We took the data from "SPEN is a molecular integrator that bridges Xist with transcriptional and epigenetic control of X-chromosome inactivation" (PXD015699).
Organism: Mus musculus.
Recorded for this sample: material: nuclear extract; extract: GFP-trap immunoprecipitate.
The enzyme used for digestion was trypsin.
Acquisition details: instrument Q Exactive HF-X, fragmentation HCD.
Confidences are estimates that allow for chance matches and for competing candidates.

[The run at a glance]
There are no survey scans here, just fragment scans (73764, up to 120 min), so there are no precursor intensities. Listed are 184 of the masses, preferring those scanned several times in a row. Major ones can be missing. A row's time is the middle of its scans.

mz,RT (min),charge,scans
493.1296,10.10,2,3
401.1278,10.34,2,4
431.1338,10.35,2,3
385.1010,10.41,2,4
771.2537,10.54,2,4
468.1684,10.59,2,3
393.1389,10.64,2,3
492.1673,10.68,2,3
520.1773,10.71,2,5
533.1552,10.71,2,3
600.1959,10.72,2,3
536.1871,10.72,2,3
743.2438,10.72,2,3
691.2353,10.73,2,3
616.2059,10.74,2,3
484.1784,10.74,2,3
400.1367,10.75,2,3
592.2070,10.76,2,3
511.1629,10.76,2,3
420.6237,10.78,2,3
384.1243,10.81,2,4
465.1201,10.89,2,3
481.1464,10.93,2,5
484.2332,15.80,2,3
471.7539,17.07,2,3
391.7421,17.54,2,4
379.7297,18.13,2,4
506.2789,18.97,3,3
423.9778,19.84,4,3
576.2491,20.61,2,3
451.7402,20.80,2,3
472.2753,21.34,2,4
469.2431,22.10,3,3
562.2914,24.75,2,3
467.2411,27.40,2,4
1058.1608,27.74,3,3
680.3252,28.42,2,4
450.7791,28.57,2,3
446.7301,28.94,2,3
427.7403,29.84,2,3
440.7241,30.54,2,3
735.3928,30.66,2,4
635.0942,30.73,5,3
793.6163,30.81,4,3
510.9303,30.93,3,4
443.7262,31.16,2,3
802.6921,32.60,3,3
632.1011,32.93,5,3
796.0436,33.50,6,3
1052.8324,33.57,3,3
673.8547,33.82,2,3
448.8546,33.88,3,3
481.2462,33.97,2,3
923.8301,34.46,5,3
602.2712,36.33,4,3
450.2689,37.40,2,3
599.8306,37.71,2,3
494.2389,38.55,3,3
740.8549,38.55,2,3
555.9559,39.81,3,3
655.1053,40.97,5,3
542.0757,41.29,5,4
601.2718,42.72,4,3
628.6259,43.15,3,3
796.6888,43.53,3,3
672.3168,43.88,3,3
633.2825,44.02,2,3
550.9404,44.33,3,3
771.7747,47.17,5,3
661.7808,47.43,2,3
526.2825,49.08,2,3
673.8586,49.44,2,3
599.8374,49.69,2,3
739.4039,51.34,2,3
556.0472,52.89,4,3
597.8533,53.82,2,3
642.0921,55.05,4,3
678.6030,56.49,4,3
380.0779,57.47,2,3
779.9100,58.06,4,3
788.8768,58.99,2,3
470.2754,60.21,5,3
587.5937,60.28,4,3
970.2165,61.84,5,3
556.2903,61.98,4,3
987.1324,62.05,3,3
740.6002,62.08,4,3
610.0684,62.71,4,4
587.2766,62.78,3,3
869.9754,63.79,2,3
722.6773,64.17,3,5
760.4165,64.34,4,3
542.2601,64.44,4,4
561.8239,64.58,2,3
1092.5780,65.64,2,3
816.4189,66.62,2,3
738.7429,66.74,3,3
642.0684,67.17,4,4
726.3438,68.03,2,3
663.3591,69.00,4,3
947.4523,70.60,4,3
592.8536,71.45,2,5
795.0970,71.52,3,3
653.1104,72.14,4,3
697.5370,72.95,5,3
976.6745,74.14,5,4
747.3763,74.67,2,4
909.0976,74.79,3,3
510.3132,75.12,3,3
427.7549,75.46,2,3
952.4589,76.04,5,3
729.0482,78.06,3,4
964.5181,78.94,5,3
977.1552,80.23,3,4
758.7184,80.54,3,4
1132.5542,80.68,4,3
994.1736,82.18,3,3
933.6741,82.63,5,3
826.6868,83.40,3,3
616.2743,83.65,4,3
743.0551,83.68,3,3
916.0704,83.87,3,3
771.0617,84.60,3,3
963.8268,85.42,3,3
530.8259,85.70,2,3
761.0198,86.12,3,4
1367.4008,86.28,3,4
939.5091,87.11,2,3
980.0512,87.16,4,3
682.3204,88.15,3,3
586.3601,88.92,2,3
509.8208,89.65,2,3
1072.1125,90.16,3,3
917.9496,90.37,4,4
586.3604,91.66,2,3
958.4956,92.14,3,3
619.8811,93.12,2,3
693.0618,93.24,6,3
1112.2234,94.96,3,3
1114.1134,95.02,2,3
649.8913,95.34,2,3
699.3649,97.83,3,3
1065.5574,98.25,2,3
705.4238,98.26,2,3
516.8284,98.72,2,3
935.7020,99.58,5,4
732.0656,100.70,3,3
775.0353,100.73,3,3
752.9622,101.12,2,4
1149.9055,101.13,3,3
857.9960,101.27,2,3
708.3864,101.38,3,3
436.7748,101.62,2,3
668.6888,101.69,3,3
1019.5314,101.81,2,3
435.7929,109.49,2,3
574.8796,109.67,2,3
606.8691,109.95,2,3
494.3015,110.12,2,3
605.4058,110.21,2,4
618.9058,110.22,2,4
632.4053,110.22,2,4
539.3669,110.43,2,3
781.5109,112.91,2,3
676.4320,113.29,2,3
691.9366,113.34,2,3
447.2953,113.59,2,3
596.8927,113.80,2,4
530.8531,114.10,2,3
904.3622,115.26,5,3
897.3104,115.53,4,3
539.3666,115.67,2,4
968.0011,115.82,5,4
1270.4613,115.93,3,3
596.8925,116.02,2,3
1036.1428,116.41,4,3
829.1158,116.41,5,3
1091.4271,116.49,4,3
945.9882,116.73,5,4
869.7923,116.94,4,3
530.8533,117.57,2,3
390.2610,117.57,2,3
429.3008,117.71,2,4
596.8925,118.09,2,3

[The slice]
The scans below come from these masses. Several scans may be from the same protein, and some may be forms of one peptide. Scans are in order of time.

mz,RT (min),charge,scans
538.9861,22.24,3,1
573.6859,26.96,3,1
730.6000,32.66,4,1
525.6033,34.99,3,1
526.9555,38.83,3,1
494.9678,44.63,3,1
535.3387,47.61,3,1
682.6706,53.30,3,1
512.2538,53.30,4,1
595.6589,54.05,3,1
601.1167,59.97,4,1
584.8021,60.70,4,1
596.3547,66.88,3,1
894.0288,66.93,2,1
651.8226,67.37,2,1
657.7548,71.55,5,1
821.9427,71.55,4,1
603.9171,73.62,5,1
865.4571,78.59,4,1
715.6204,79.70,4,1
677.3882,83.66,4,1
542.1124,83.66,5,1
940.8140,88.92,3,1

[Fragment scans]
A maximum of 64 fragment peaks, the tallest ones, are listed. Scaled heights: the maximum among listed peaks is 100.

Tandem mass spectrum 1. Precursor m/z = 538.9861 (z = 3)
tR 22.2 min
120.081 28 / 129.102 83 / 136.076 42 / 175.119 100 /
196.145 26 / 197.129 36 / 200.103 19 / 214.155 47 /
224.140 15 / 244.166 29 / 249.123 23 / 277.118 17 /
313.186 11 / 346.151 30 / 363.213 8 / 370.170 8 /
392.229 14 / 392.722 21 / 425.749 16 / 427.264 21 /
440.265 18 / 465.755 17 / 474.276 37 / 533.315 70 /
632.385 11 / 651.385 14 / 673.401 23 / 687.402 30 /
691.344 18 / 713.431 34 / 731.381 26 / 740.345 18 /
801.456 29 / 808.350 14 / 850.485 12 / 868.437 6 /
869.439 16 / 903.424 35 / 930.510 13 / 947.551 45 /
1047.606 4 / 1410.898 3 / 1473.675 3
Possible peptides:
1. QLAQKVPHKLNNPK - good
From: U5 small nuclear ribonucleoprotein 200 kDa helicase (Snrnp200, Q6P4T2)
Explained peaks: {"y1-H2O": 129.102, "precursor-NH3+++": 533.315, "a2": 214.155, "y8": 947.551, "y8++": 474.276, "y6": 713.431, "y12++": 687.402, "y2": 244.166, "internal-AQKV": 427.264, "y8-NH3++": 465.755, "y7++": 425.749, "b2-H2O": 224.140, "b6-NH3": 651.385, "y8-NH3": 930.510, "y7": 850.485, "b3": 313.186, "internal-PHK": 363.213}

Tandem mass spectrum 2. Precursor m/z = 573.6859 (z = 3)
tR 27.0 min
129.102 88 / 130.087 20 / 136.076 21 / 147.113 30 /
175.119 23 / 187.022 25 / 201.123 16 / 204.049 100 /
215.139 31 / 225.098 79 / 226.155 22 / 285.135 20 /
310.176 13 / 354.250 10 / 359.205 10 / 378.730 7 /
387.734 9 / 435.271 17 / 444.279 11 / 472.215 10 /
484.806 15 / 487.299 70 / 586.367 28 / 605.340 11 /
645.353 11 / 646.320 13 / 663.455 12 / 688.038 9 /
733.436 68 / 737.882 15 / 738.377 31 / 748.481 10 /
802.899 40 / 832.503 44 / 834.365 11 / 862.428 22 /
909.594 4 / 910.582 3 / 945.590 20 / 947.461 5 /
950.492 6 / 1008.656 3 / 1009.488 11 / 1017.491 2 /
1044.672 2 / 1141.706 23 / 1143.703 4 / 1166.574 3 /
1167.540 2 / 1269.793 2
Possible peptides:
1. HSPKKPVIVFVPSRK - firm
From: U5 small nuclear ribonucleoprotein 200 kDa helicase (Snrnp200, Q6P4T2)
Explained peaks: {"y1-H2O": 129.102, "b2": 225.098, "y4": 487.299, "y6": 733.436, "y7": 832.503, "y1": 147.113, "y5": 586.367, "y10": 1141.706, "internal-PK": 226.155, "y1-NH3": 130.087, "y8": 945.590, "b8-H2O++": 435.271, "b9-H2O++": 484.806, "internal-PKKPVI": 663.455, "b8++": 444.279, "internal-PKK": 354.250, "b7++": 387.734, "b7-H2O++": 378.730, "y11": 1269.793}

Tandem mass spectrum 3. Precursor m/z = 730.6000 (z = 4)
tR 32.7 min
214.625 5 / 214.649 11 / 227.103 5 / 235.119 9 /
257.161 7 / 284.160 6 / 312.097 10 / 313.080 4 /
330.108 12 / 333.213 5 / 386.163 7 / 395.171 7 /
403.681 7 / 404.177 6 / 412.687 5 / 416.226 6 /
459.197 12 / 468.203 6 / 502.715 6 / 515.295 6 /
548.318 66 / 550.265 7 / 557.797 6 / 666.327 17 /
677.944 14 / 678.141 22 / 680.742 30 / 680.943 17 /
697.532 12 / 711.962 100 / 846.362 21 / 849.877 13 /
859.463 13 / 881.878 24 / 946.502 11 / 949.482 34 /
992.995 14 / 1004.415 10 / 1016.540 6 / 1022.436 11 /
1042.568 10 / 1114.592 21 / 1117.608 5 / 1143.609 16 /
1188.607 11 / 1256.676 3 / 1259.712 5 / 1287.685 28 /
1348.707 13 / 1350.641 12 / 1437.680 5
Possible peptides:
1. ETHHSNTQSPEVSHPHPASPVDPYLR - good
From: Zinc finger protein 318 (Znf318, Q99PP2)
Explained peaks: {"y4": 548.318, "y17++": 949.482, "y10": 1114.592, "y18++": 992.995, "y7": 859.463, "y12": 1348.707, "b8-H2O++": 459.197, "b9": 1022.436, "y8": 946.502, "b9-H2O": 1004.415, "b7-H2O++": 395.171, "internal-PEVSH": 550.265, "internal-SPV": 284.160, "b7++": 404.177, "b9-H2O++": 502.715, "b8++": 468.203, "y10++": 557.797}

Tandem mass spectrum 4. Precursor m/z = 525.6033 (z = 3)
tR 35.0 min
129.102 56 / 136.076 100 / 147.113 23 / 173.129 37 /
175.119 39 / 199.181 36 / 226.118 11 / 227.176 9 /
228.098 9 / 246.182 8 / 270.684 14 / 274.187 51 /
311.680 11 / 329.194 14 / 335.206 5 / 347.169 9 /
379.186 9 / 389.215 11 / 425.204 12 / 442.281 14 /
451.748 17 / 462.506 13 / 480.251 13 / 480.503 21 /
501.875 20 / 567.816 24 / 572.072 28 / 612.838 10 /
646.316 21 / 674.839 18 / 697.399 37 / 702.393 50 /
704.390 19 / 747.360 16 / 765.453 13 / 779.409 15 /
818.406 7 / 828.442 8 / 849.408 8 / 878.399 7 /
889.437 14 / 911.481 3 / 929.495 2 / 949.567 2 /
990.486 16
Possible peptides:
1. AIRNIEMTQEDVR - firm
From: U5 small nuclear ribonucleoprotein 200 kDa helicase (Snrnp200, Q6P4T2)
Explained peaks: {"y2": 274.187, "y1": 175.119, "b6": 697.399, "y5": 646.316, "y6": 747.360, "y3": 389.215, "b7": 828.442, "y7": 878.399, "b8-H2O": 911.481, "b8": 929.495}

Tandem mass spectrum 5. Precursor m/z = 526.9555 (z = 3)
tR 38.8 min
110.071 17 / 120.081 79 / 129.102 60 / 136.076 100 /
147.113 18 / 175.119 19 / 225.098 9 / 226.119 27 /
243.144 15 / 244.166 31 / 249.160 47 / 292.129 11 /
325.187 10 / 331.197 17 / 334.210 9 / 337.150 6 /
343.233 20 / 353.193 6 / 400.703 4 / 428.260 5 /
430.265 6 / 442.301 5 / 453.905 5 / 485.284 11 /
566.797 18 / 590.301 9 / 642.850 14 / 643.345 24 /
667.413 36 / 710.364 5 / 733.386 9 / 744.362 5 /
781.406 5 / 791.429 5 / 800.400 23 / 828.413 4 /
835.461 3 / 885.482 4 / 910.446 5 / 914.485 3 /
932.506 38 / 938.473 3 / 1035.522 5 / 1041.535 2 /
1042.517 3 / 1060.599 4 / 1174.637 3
Possible peptides:
1. LYQNKPYEIVSPK - firm
From: Zinc finger protein 318 (Znf318, Q99PP2)
Explained peaks: {"imm. Y": 136.076, "y1-H2O": 129.102, "a2": 249.160, "y8": 932.506, "y2": 244.166, "y11-NH3++": 643.345, "y1": 147.113, "y3": 331.197, "internal-NK": 243.144, "y11-H2O++": 642.850, "internal-YQ": 292.129, "y12++": 733.386, "y4": 430.265, "y9": 1060.599, "y7": 835.461, "y10": 1174.637}

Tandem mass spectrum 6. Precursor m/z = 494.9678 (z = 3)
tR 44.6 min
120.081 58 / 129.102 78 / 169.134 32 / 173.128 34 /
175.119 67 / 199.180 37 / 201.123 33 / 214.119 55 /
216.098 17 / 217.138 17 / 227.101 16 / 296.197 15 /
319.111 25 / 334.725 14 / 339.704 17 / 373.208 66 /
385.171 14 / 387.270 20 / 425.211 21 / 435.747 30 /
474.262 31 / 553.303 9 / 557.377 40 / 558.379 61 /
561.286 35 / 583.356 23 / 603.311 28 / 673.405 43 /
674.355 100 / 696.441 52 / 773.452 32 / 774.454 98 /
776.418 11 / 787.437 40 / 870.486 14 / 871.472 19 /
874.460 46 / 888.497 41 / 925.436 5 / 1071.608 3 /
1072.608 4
Possible peptides:
1. LLGKGNIIISTPEK - good
From: U5 small nuclear ribonucleoprotein 200 kDa helicase (Snrnp200, Q6P4T2)
Explained peaks: {"y1-H2O": 129.102, "y3": 373.208, "b7": 696.441, "a2": 199.180, "y5": 561.286, "b6": 583.356, "y10 13C": 1072.608, "y10": 1071.608}

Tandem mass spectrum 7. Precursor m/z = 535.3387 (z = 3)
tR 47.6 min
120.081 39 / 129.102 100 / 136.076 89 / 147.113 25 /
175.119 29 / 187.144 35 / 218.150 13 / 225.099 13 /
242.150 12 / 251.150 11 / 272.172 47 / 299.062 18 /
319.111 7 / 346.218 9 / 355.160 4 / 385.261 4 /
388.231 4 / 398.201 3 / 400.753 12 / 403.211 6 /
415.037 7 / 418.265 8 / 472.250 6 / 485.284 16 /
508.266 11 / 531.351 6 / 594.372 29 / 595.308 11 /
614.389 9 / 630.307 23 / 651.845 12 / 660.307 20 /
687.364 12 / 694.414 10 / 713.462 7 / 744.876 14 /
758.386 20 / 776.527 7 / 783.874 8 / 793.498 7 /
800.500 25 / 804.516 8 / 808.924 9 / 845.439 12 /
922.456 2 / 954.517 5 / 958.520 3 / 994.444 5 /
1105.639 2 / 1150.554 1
Possible peptides:
1. IRPNLPIPSTVLRK - good
From: Zinc finger protein 318 (Znf318, Q99PP2)
Explained peaks: {"y1-H2O": 129.102, "b5": 594.372, "b3-H2O++": 175.119, "y1": 147.113, "y7": 800.500, "y7++": 400.753, "b6++": 346.218, "b7": 804.516}

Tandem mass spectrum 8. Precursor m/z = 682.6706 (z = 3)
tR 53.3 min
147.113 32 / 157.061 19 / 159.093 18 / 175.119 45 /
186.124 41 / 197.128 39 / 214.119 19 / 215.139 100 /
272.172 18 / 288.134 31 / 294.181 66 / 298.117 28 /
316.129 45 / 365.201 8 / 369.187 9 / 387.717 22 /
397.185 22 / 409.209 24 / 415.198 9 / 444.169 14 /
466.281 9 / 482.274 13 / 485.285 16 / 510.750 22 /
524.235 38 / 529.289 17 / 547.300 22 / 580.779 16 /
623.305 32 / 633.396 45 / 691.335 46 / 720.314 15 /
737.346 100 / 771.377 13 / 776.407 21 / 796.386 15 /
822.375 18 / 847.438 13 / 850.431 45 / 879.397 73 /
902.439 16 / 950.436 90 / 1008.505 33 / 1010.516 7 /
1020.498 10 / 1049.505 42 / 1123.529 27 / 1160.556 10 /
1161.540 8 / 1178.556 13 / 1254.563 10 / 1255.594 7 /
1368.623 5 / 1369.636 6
Possible peptides:
1. EIGKHINMDGTINVDDFK - firm
From: U5 small nuclear ribonucleoprotein 200 kDa helicase (Snrnp200, Q6P4T2)
Explained peaks: {"a2": 215.139, "y6": 737.346, "y2": 294.181, "y7": 850.431, "internal-GK": 186.124, "y4": 524.235, "y9": 1008.505, "y1": 147.113, "y5": 623.305, "y10": 1123.529, "y3": 409.209, "b5-H2O": 547.300, "b7-H2O++": 387.717, "b9-H2O++": 510.750, "internal-NV": 214.119, "y16++": 902.439, "y6-NH3": 720.314, "b11-H2O": 1178.556, "y11": 1254.563, "b9-H2O": 1020.498, "y12 13C": 1369.636, "y12": 1368.623}

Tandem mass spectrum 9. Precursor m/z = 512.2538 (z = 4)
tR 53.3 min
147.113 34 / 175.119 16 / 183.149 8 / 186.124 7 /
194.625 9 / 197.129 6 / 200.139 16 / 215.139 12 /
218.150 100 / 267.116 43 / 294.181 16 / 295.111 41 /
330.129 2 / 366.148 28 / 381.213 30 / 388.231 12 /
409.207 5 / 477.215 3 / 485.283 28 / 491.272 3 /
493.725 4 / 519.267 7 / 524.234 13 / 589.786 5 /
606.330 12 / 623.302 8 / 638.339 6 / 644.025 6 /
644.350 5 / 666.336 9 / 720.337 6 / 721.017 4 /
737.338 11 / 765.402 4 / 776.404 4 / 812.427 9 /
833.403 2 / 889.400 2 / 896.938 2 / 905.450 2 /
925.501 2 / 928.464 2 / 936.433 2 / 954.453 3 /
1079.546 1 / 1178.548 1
The same neutral mass as scan 8, at another charge and at about the same time. The peaks in common include that scan's y1, y2, y3, y4, y5 and y6.
Possible peptides:
1. EIGKHINMDGTINVDDFK - good
From: U5 small nuclear ribonucleoprotein 200 kDa helicase (Snrnp200, Q6P4T2)
Explained peaks: {"y1": 147.113, "y2": 294.181, "y4": 524.234, "a2": 215.139, "y6": 737.338, "y5": 623.302, "b11-H2O++": 589.786, "y3": 409.207, "y7-NH3": 833.403}

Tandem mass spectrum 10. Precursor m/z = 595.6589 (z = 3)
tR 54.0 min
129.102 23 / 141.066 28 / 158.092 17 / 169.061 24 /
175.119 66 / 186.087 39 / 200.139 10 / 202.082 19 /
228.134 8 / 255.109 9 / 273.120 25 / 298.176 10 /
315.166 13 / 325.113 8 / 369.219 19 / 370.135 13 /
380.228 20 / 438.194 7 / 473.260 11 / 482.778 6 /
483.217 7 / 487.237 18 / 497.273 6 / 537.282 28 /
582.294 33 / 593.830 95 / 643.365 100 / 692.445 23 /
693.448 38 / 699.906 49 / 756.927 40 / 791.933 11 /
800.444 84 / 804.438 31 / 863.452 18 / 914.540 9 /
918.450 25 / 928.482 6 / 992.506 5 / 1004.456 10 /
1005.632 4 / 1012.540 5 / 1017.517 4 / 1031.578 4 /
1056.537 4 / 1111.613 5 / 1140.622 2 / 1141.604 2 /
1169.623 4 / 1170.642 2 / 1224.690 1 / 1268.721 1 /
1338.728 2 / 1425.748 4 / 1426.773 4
Possible peptides:
1. ANSNLVLQADRSLIDR - firm
From: U5 small nuclear ribonucleoprotein 200 kDa helicase (Snrnp200, Q6P4T2)
Explained peaks: {"y11++": 643.365, "y10++": 593.830, "y14++": 800.444, "y1": 175.119, "y12++": 699.906, "y13++": 756.927, "b2": 186.087, "b6-NH3": 582.294, "y9++": 537.282, "b3": 273.120, "b2-NH3": 169.061, "y6++": 380.228, "internal-NS": 202.082, "a2": 158.092, "b4-NH3": 370.135, "internal-SNL": 315.166, "y8++": 473.260, "y14-NH3++": 791.933, "internal-NL-CO": 200.139, "b3-H2O": 255.109, "internal-NL": 228.134, "b5-NH3": 483.217, "y8-NH3": 928.482, "y10-NH3": 1169.623, "y9-NH3": 1056.537}

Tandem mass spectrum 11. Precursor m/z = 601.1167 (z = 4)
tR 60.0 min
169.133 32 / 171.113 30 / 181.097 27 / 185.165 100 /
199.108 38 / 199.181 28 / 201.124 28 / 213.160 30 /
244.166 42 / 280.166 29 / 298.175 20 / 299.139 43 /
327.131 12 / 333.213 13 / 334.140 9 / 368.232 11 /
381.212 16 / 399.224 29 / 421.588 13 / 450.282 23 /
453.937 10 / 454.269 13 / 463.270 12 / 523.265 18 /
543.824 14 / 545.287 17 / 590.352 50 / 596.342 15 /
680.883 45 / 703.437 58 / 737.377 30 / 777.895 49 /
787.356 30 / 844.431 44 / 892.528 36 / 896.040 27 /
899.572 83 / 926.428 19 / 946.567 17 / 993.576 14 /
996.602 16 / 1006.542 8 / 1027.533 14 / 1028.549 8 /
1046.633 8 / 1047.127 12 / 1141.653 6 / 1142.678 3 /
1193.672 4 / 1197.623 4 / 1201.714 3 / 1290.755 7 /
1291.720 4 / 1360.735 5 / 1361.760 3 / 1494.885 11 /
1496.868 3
Possible peptides:
1. VIPTVTPAKPKQEIPVLGSISVK - good
From: Zinc finger protein 318 (Znf318, Q99PP2)
Explained peaks: {"a2": 185.165, "y7": 703.437, "y6": 590.352, "b2": 213.160, "internal-PTVT": 399.224, "internal-PTV-H2O": 280.166, "y17++": 896.040, "y9++": 450.282, "internal-PTV": 298.175, "y18++": 946.567, "internal-PKQEI": 596.342, "y3": 333.213, "internal-PVLGS": 454.269, "y20++ 13C": 1047.127, "y14": 1494.885, "y20++": 1046.633, "y22-H2O++": 1142.678}

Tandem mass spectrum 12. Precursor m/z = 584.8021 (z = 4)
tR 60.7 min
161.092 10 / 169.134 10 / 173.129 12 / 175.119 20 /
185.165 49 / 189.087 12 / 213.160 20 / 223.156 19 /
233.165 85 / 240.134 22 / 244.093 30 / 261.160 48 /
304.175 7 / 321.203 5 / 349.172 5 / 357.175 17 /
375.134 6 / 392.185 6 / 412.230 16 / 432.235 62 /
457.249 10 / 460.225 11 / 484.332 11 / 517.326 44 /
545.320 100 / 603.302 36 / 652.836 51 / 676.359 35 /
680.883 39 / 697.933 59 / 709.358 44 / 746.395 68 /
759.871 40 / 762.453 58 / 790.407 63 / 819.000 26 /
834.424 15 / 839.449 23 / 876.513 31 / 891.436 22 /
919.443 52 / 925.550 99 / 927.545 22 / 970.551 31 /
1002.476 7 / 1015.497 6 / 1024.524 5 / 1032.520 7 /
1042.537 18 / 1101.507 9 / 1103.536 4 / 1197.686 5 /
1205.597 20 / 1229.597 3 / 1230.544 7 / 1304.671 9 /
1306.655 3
Possible peptides:
1. RFQIMNEIVYEKIMEHAGK - firm
From: U5 small nuclear ribonucleoprotein 200 kDa helicase (Snrnp200, Q6P4T2)
Explained peaks: {"b4": 545.320, "b6": 790.407, "b3": 432.235, "b7": 919.443, "y11++": 652.836, "a4": 517.326, "y10++": 603.302, "b5": 676.359, "y10": 1205.597, "y9": 1042.537, "internal-NEI": 357.175, "y4": 412.230, "b7++": 460.225, "y8++": 457.249, "y11": 1304.671, "b2": 304.175, "b8": 1032.520, "b8-NH3": 1015.497, "internal-MNE": 375.134, "y9-H2O": 1024.524}

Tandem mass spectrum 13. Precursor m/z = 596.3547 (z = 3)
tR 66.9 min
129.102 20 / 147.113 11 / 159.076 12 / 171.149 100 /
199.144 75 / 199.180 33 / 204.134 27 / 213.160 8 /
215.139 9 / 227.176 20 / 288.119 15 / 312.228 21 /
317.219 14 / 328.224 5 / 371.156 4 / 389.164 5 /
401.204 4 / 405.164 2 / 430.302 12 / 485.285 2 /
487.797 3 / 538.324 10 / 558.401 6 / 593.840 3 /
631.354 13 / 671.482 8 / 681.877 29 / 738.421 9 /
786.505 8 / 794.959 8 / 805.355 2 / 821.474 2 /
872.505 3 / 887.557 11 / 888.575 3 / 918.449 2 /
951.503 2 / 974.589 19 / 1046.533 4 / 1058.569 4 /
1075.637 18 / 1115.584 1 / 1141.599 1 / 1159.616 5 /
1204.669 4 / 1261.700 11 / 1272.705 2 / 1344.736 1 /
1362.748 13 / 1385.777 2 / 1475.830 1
Possible peptides:
1. VVLLTGETSTDLKLLGK - firm
From: U5 small nuclear ribonucleoprotein 200 kDa helicase (Snrnp200, Q6P4T2)
Explained peaks: {"a2": 171.149, "b2": 199.144, "internal-LL-CO": 199.180, "y13++": 681.877, "y2": 204.134, "b3": 312.228, "internal-LL": 227.176, "y1-H2O": 129.102, "y9": 974.589, "y10": 1075.637, "internal-TGE": 288.119, "y3": 317.219, "y12++": 631.354, "y13": 1362.748, "internal-TG": 159.076, "y4": 430.302, "y12": 1261.700, "y8": 887.557, "y1": 147.113, "y10++": 538.324, "y14++": 738.421, "internal-LT": 215.139, "y15++": 794.959, "internal-VL": 213.160, "y6": 671.482, "y7": 786.505, "y5": 558.401, "internal-TGET": 389.164, "internal-LLT": 328.224, "y11": 1204.669, "internal-LTGE": 401.204, "y11-H2O++": 593.840, "y9++": 487.797, "internal-TSTD": 405.164, "y13-H2O": 1344.736, "y14": 1475.830}

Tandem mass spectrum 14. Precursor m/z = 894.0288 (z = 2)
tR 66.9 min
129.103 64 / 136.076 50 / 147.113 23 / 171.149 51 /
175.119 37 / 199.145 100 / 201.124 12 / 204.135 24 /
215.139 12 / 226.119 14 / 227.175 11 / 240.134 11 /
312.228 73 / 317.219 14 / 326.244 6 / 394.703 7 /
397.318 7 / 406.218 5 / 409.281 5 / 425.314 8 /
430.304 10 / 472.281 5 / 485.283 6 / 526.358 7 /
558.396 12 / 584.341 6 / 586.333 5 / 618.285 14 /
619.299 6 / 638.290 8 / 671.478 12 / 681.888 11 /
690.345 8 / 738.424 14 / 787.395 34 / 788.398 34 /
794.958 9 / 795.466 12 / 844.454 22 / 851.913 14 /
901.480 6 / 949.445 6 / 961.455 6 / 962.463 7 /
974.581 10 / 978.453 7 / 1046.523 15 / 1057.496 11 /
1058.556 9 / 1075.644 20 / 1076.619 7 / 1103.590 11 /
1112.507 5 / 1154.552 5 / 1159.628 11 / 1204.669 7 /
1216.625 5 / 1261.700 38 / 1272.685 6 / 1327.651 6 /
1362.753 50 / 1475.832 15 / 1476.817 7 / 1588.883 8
Same neutral mass as scan 13, at another charge and at about the same time. Shared peaks include that scan's y10, y11, y12, y13, y13++, y14, y14++ and y15++.
Possible peptides:
1. VVLLTGETSTDLKLLGK - firm
From: U5 small nuclear ribonucleoprotein 200 kDa helicase (Snrnp200, Q6P4T2)
Explained peaks: {"b2": 199.145, "b3": 312.228, "y1-H2O": 129.103, "a2": 171.149, "y13": 1362.753, "y12": 1261.700, "y2": 204.135, "y1": 147.113, "y10": 1075.644, "y14": 1475.832, "y3": 317.219, "y14++": 738.424, "internal-LT": 215.139, "y6": 671.478, "y5": 558.396, "b8-H2O": 795.466, "y13++": 681.888, "internal-LL": 227.175, "y9": 974.581, "y4": 430.304, "y15++": 794.958, "b4": 425.314, "a4": 397.318, "y11": 1204.669, "b5": 526.358, "internal-VLL": 326.244}

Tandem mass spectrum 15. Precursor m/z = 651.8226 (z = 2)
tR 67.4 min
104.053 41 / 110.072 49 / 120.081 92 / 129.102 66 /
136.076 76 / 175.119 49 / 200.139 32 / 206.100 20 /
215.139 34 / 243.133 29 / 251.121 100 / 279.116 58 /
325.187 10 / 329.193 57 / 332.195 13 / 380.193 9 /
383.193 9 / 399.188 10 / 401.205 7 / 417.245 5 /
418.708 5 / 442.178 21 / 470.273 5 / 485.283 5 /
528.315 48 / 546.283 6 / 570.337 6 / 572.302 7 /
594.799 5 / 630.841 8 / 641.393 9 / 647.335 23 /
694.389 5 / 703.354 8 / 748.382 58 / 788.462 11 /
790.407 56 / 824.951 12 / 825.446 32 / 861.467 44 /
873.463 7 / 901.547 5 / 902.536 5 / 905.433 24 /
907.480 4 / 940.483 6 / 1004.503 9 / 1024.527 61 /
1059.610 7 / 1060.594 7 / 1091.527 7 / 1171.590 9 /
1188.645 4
Possible peptides:
1. MFYLTTELER - firm
From: Zinc finger protein 318 (Znf318, Q99PP2)
Explained peaks: {"a2": 251.121, "imm. F": 120.081, "imm. Y": 136.076, "y8": 1024.527, "y6": 748.382, "b2": 279.116, "y1": 175.119, "y7": 861.467, "imm. M": 104.053, "internal-LT": 215.139, "internal-EL": 243.133, "y5": 647.335, "b3": 442.178, "y9": 1171.590, "y4": 546.283, "y3": 417.245}

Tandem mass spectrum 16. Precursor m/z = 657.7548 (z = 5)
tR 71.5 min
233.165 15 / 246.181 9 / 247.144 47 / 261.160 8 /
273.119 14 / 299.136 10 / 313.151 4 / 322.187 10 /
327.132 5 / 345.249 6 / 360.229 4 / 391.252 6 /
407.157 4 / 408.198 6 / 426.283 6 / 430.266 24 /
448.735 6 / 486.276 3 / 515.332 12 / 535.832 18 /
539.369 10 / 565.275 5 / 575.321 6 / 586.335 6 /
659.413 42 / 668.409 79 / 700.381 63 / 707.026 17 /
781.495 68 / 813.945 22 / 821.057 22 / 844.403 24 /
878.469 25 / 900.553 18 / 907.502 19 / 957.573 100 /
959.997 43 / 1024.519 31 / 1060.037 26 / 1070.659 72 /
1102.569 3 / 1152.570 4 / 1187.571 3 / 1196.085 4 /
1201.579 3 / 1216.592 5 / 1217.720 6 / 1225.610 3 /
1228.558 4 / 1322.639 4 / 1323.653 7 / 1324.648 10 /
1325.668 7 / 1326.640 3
Possible peptides:
1. VRGLIEIISNAAEYENIPIRHHEDNLLR - firm
From: U5 small nuclear ribonucleoprotein 200 kDa helicase (Snrnp200, Q6P4T2)
Explained peaks: {"b6": 668.409, "b7": 781.495, "y11++": 700.381, "y15++": 959.997, "y16++": 1024.519, "y17++": 1060.037, "y14++": 878.469, "y13++": 813.945, "y17+++": 707.026, "internal-SNA": 273.119, "y4": 515.332, "b5": 539.369, "b4": 426.283, "b7++": 391.252, "y7++": 448.735, "internal-YEN": 407.157, "y20++": 1196.085, "y19++": 1152.570, "y20-NH3++": 1187.571}

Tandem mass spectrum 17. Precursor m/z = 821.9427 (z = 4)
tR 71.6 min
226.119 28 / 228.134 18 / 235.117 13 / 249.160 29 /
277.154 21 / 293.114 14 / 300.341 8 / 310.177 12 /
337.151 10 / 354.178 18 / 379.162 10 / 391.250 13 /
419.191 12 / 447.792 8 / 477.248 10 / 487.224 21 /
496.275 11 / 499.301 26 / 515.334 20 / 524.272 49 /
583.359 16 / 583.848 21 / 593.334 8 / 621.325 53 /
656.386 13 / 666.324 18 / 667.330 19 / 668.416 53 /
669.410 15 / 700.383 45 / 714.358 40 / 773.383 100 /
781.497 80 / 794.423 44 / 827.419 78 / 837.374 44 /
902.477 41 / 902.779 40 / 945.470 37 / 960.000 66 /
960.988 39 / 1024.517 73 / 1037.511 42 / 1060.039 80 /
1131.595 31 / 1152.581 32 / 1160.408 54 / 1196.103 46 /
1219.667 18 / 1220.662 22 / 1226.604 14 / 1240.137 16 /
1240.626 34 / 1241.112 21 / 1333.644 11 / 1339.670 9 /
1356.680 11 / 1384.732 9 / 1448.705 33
Same neutral mass as scan 16, in a different charge state and at about the same time. The peaks in common include that scan's b7++, y4, y11++, y15++, y16++, y17++, y19++ and y20++.
Possible peptides:
1. VRGLIEIISNAAEYENIPIRHHEDNLLR - good
From: U5 small nuclear ribonucleoprotein 200 kDa helicase (Snrnp200, Q6P4T2)
Explained peaks: {"y17++": 1060.039, "b7": 781.497, "y16++": 1024.517, "y15++": 960.000, "b6": 668.416, "y20++": 1196.103, "y11++": 700.383, "y19++": 1152.581, "b11++": 583.848, "y4": 515.334, "b7++": 391.250, "b8++": 447.792}

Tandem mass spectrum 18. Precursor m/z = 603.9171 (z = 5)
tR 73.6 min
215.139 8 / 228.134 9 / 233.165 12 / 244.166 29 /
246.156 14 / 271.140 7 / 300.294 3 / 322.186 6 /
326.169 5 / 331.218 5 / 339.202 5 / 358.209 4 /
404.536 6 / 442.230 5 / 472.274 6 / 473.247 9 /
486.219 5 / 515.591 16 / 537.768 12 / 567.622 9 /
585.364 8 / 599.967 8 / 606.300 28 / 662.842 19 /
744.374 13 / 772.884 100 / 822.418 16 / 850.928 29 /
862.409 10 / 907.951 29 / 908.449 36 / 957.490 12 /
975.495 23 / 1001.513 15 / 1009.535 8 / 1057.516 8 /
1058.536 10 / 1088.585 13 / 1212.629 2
Possible peptides:
1. LSDSTLKETLLNGVGYLHEGLSPMERR - good
From: U5 small nuclear ribonucleoprotein 200 kDa helicase (Snrnp200, Q6P4T2)
Explained peaks: {"y13++": 772.884, "y16++ 13C": 908.449, "y16++": 907.951, "y15++": 850.928, "y10++": 606.300, "b9": 975.495, "y11++": 662.842, "y14++": 822.418, "y13+++": 515.591, "y12++": 744.374, "b10": 1088.585, "b9-H2O": 957.490, "y9++": 537.768, "internal-LN": 228.134, "y15+++": 567.622, "y8++": 473.247, "internal-TL": 215.139, "y9-NH3": 1057.516, "internal-NGV": 271.140, "internal-TLKE": 472.274, "y10+++": 404.536, "y11+++": 442.230, "y2": 331.218, "b5-H2O": 486.219}

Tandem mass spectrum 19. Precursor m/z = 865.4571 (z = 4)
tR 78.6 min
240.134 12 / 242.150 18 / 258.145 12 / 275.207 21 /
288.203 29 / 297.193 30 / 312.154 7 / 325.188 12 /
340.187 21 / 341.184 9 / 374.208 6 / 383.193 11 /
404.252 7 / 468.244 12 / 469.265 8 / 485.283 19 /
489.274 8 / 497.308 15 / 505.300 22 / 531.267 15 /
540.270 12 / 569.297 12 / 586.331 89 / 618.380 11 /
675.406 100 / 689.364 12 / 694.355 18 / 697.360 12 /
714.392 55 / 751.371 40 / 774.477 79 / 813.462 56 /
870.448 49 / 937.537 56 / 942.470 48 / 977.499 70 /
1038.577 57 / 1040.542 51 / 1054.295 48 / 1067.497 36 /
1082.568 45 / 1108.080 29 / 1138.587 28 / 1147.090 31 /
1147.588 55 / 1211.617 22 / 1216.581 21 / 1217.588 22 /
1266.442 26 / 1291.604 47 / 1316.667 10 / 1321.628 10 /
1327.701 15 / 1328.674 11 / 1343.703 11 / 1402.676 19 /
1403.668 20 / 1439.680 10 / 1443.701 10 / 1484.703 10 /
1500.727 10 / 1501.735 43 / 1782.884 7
Possible peptides:
1. VDPAKGLFYFDNSFRPVPLEQTYVGITEKK - good
From: U5 small nuclear ribonucleoprotein 200 kDa helicase (Snrnp200, Q6P4T2)
Explained peaks: {"y6": 675.406, "y7": 774.477, "b17++": 977.499, "y9": 1038.577, "y8": 937.537, "b20++ 13C": 1147.588, "b15-H2O++": 870.448, "b19++": 1082.568, "b20++": 1147.090, "internal-PAK": 297.193, "b10": 1138.587, "y4": 505.300, "y2": 275.207, "internal-PLE": 340.187, "internal-PLEQ": 468.244, "internal-PLEQT": 569.297, "y5": 618.380, "b4": 383.193, "y8++": 469.265, "y3": 404.252, "b3": 312.154}

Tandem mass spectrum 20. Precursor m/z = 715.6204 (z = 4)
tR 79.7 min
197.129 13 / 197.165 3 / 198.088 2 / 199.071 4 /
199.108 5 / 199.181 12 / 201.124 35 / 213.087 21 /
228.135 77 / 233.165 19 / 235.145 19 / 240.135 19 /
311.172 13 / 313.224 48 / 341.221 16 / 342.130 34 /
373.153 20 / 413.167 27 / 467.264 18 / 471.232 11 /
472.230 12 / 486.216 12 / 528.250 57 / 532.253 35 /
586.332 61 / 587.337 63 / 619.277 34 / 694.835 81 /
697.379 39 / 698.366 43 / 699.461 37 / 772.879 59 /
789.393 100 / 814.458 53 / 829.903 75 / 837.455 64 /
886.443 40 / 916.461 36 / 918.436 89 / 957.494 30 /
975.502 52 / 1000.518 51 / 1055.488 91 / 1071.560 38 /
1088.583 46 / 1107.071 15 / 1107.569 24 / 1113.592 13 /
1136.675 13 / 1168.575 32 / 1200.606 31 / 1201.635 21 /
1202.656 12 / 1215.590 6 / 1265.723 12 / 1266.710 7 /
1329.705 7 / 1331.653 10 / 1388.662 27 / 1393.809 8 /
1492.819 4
Compared with scan 18, this peptide measures about 156.10 Da lighter. The peaks in common include scan 18's b9 and b10. Moved by the same mass, divided by the ion's charge: that scan's y10++ to 528.250 (y9++ here), y13++ to 694.835 (y12++ here), y15++ to 772.879 (y14++ here), y16++ to 829.903 (y15++ here).
Possible peptides:
1. LSDSTLKETLLNGVGYLHEGLSPMER - firm
From: U5 small nuclear ribonucleoprotein 200 kDa helicase (Snrnp200, Q6P4T2)
Explained peaks: {"y7": 789.393, "y9": 1055.488, "y8": 918.436, "y12++": 694.835, "internal-LN": 228.135, "y15++": 829.903, "y14++": 772.879, "y9++": 528.250, "b9": 975.502, "b10": 1088.583, "y16++": 886.443, "b10-NH3": 1071.560, "b2": 201.124, "y4": 532.253, "y10": 1168.575, "b9-H2O": 957.494, "y12": 1388.662, "internal-LLN": 341.221, "b5-H2O": 486.216, "internal-GYLH": 471.232, "y11": 1331.653}

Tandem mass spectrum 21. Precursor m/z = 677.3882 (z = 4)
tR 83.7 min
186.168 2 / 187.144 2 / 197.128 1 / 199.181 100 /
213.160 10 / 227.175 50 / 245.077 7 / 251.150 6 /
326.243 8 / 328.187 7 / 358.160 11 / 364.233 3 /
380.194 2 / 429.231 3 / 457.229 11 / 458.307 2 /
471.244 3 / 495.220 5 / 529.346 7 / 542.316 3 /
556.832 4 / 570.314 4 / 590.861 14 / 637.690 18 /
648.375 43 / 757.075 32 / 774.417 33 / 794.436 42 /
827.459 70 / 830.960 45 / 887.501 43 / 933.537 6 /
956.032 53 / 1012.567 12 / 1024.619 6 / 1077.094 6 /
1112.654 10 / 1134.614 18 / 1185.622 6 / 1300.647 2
Possible peptides:
1. LIVLDEIHLLHDDRGPVLEALVAR - firm
From: U5 small nuclear ribonucleoprotein 200 kDa helicase (Snrnp200, Q6P4T2)
Explained peaks: {"a2": 199.181, "y22+++": 827.459, "y17++": 956.032, "b2": 227.175, "y15++": 830.960, "y16++": 887.501, "y12++": 648.375, "y21+++": 794.436, "y14++": 774.417, "y20++": 1134.614, "y17+++": 637.690, "y11++": 590.861, "y18++": 1012.567, "internal-VLDE": 457.229, "internal-LDE": 358.160, "internal-IV": 213.160, "b3": 326.243, "y5": 529.346, "internal-VLD": 328.187, "internal-DE": 245.077, "y10": 1024.619, "b8": 933.537, "internal-IH": 251.150, "y19++": 1077.094, "internal-DEIH": 495.220, "internal-LDEI": 471.244, "internal-IHL": 364.233, "internal-EIH": 380.194, "y4": 458.307, "internal-PV": 197.128}

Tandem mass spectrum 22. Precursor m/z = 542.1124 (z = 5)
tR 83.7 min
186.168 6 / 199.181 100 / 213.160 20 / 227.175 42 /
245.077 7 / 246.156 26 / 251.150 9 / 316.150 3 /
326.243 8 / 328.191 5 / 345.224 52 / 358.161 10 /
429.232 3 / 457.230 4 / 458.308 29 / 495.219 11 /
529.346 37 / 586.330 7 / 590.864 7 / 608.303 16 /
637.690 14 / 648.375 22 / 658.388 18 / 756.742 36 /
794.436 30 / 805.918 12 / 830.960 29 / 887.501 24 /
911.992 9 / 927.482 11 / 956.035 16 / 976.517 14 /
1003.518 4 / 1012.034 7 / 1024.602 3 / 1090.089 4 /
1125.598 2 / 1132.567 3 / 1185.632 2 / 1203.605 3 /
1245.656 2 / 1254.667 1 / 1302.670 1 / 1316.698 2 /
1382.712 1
Same neutral mass as scan 21, at another charge and at about the same time. Recurring here: scan 21's y5, y11++, y12++, y15++, y16++, y17++, y17+++ and y21+++.
Possible peptides:
1. LIVLDEIHLLHDDRGPVLEALVAR - firm
From: U5 small nuclear ribonucleoprotein 200 kDa helicase (Snrnp200, Q6P4T2)
Explained peaks: {"a2": 199.181, "y3": 345.224, "b2": 227.175, "y5": 529.346, "y20+++": 756.742, "y21+++": 794.436, "y4": 458.308, "y15++": 830.960, "y2": 246.156, "y16++": 887.501, "y12++": 648.375, "internal-IV": 213.160, "y6": 658.388, "y17++": 956.035, "y17+++": 637.690, "internal-DEIH": 495.219, "internal-LDE": 358.161, "internal-IH": 251.150, "b3": 326.243, "internal-DE": 245.077, "y11++": 590.864, "internal-VLDE": 457.230, "y20-H2O++": 1125.598}

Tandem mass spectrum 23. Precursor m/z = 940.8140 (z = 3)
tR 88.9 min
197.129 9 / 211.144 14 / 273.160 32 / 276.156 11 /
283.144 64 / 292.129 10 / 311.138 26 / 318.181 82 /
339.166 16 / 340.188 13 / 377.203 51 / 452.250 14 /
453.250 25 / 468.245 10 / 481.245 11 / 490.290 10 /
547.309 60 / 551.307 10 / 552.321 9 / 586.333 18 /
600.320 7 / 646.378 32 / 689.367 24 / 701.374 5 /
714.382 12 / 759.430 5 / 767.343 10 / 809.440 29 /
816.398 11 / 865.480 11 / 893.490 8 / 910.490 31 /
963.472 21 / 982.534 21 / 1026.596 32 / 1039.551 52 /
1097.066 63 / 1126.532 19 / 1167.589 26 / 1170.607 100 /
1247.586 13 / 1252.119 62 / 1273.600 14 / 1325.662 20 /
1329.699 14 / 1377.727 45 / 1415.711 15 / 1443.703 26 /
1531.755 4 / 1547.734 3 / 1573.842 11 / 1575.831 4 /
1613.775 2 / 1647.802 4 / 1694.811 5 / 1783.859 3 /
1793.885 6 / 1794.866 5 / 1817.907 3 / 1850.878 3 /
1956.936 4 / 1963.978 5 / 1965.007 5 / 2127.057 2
Possible peptides:
1. GLFYFDNSFRPVPLEQTYVGITEK - firm
From: U5 small nuclear ribonucleoprotein 200 kDa helicase (Snrnp200, Q6P4T2)
Explained peaks: {"y20++": 1170.607, "b3": 318.181, "internal-FY-CO": 283.144, "y19++": 1097.066, "y21++": 1252.119, "y5": 547.309, "y18++": 1039.551, "y3": 377.203, "y12": 1377.727, "y6": 646.378, "y8": 910.490, "y7": 809.440, "b12": 1443.703, "internal-FY": 311.138, "y10": 1167.589, "a4": 453.250, "y12++": 689.367, "y17++": 982.534, "y22++": 1325.662, "a12": 1415.711, "internal-PL": 211.144, "b10": 1247.586, "internal-PLE": 340.188, "y2": 276.156, "b4": 481.245, "y14": 1573.842, "y15++": 865.480, "internal-PLEQ": 468.245, "y4": 490.290, "internal-PV": 197.129}

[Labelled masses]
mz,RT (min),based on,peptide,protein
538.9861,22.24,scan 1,QLAQKVPHKLNNPK,Snrnp200
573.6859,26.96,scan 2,HSPKKPVIVFVPSRK,Snrnp200
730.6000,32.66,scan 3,ETHHSNTQSPEVSHPHPASPVDPYLR,Znf318
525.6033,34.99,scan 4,AIRNIEMTQEDVR,Snrnp200
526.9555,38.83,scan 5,LYQNKPYEIVSPK,Znf318
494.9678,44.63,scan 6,LLGKGNIIISTPEK,Snrnp200
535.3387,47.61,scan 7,IRPNLPIPSTVLRK,Znf318
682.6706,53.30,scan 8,EIGKHINMDGTINVDDFK,Snrnp200
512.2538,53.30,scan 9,EIGKHINMDGTINVDDFK,Snrnp200
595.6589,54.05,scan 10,ANSNLVLQADRSLIDR,Snrnp200
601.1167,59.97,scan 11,VIPTVTPAKPKQEIPVLGSISVK,Znf318
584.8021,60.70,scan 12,RFQIMNEIVYEKIMEHAGK,Snrnp200
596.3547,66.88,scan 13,VVLLTGETSTDLKLLGK,Snrnp200
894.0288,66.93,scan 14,VVLLTGETSTDLKLLGK,Snrnp200
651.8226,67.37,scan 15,MFYLTTELER,Znf318
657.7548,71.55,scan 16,VRGLIEIISNAAEYENIPIRHHEDNLLR,Snrnp200
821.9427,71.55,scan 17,VRGLIEIISNAAEYENIPIRHHEDNLLR,Snrnp200
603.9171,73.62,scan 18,LSDSTLKETLLNGVGYLHEGLSPMERR,Snrnp200
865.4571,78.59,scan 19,VDPAKGLFYFDNSFRPVPLEQTYVGITEKK,Snrnp200
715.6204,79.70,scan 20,LSDSTLKETLLNGVGYLHEGLSPMER,Snrnp200
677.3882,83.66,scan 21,LIVLDEIHLLHDDRGPVLEALVAR,Snrnp200
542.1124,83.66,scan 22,LIVLDEIHLLHDDRGPVLEALVAR,Snrnp200
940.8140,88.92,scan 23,GLFYFDNSFRPVPLEQTYVGITEK,Snrnp200

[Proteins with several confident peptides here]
- Scans 1, 2, 4, 6, 8, 9, 10, 12, 13, 14, 16, 17, 18, 19, 20, 21, 22 and 23: 14 peptides of U5 small nuclear ribonucleoprotein 200 kDa helicase (Snrnp200, Q6P4T2). These scans cover residues 15-30, 520-537, 611-647, 667-696, 700-718, 1405-1431, 1553-1567, 1604-1630 and 1842-1883 of its 2136 residues.
- Scans 3, 5, 7, 11 and 15: 5 peptides of Zinc finger protein 318 (Znf318, Q99PP2). These scans cover residues 703-728, 860-882, 932-941, 1373-1386 and 1707-1719 of its 2237 residues.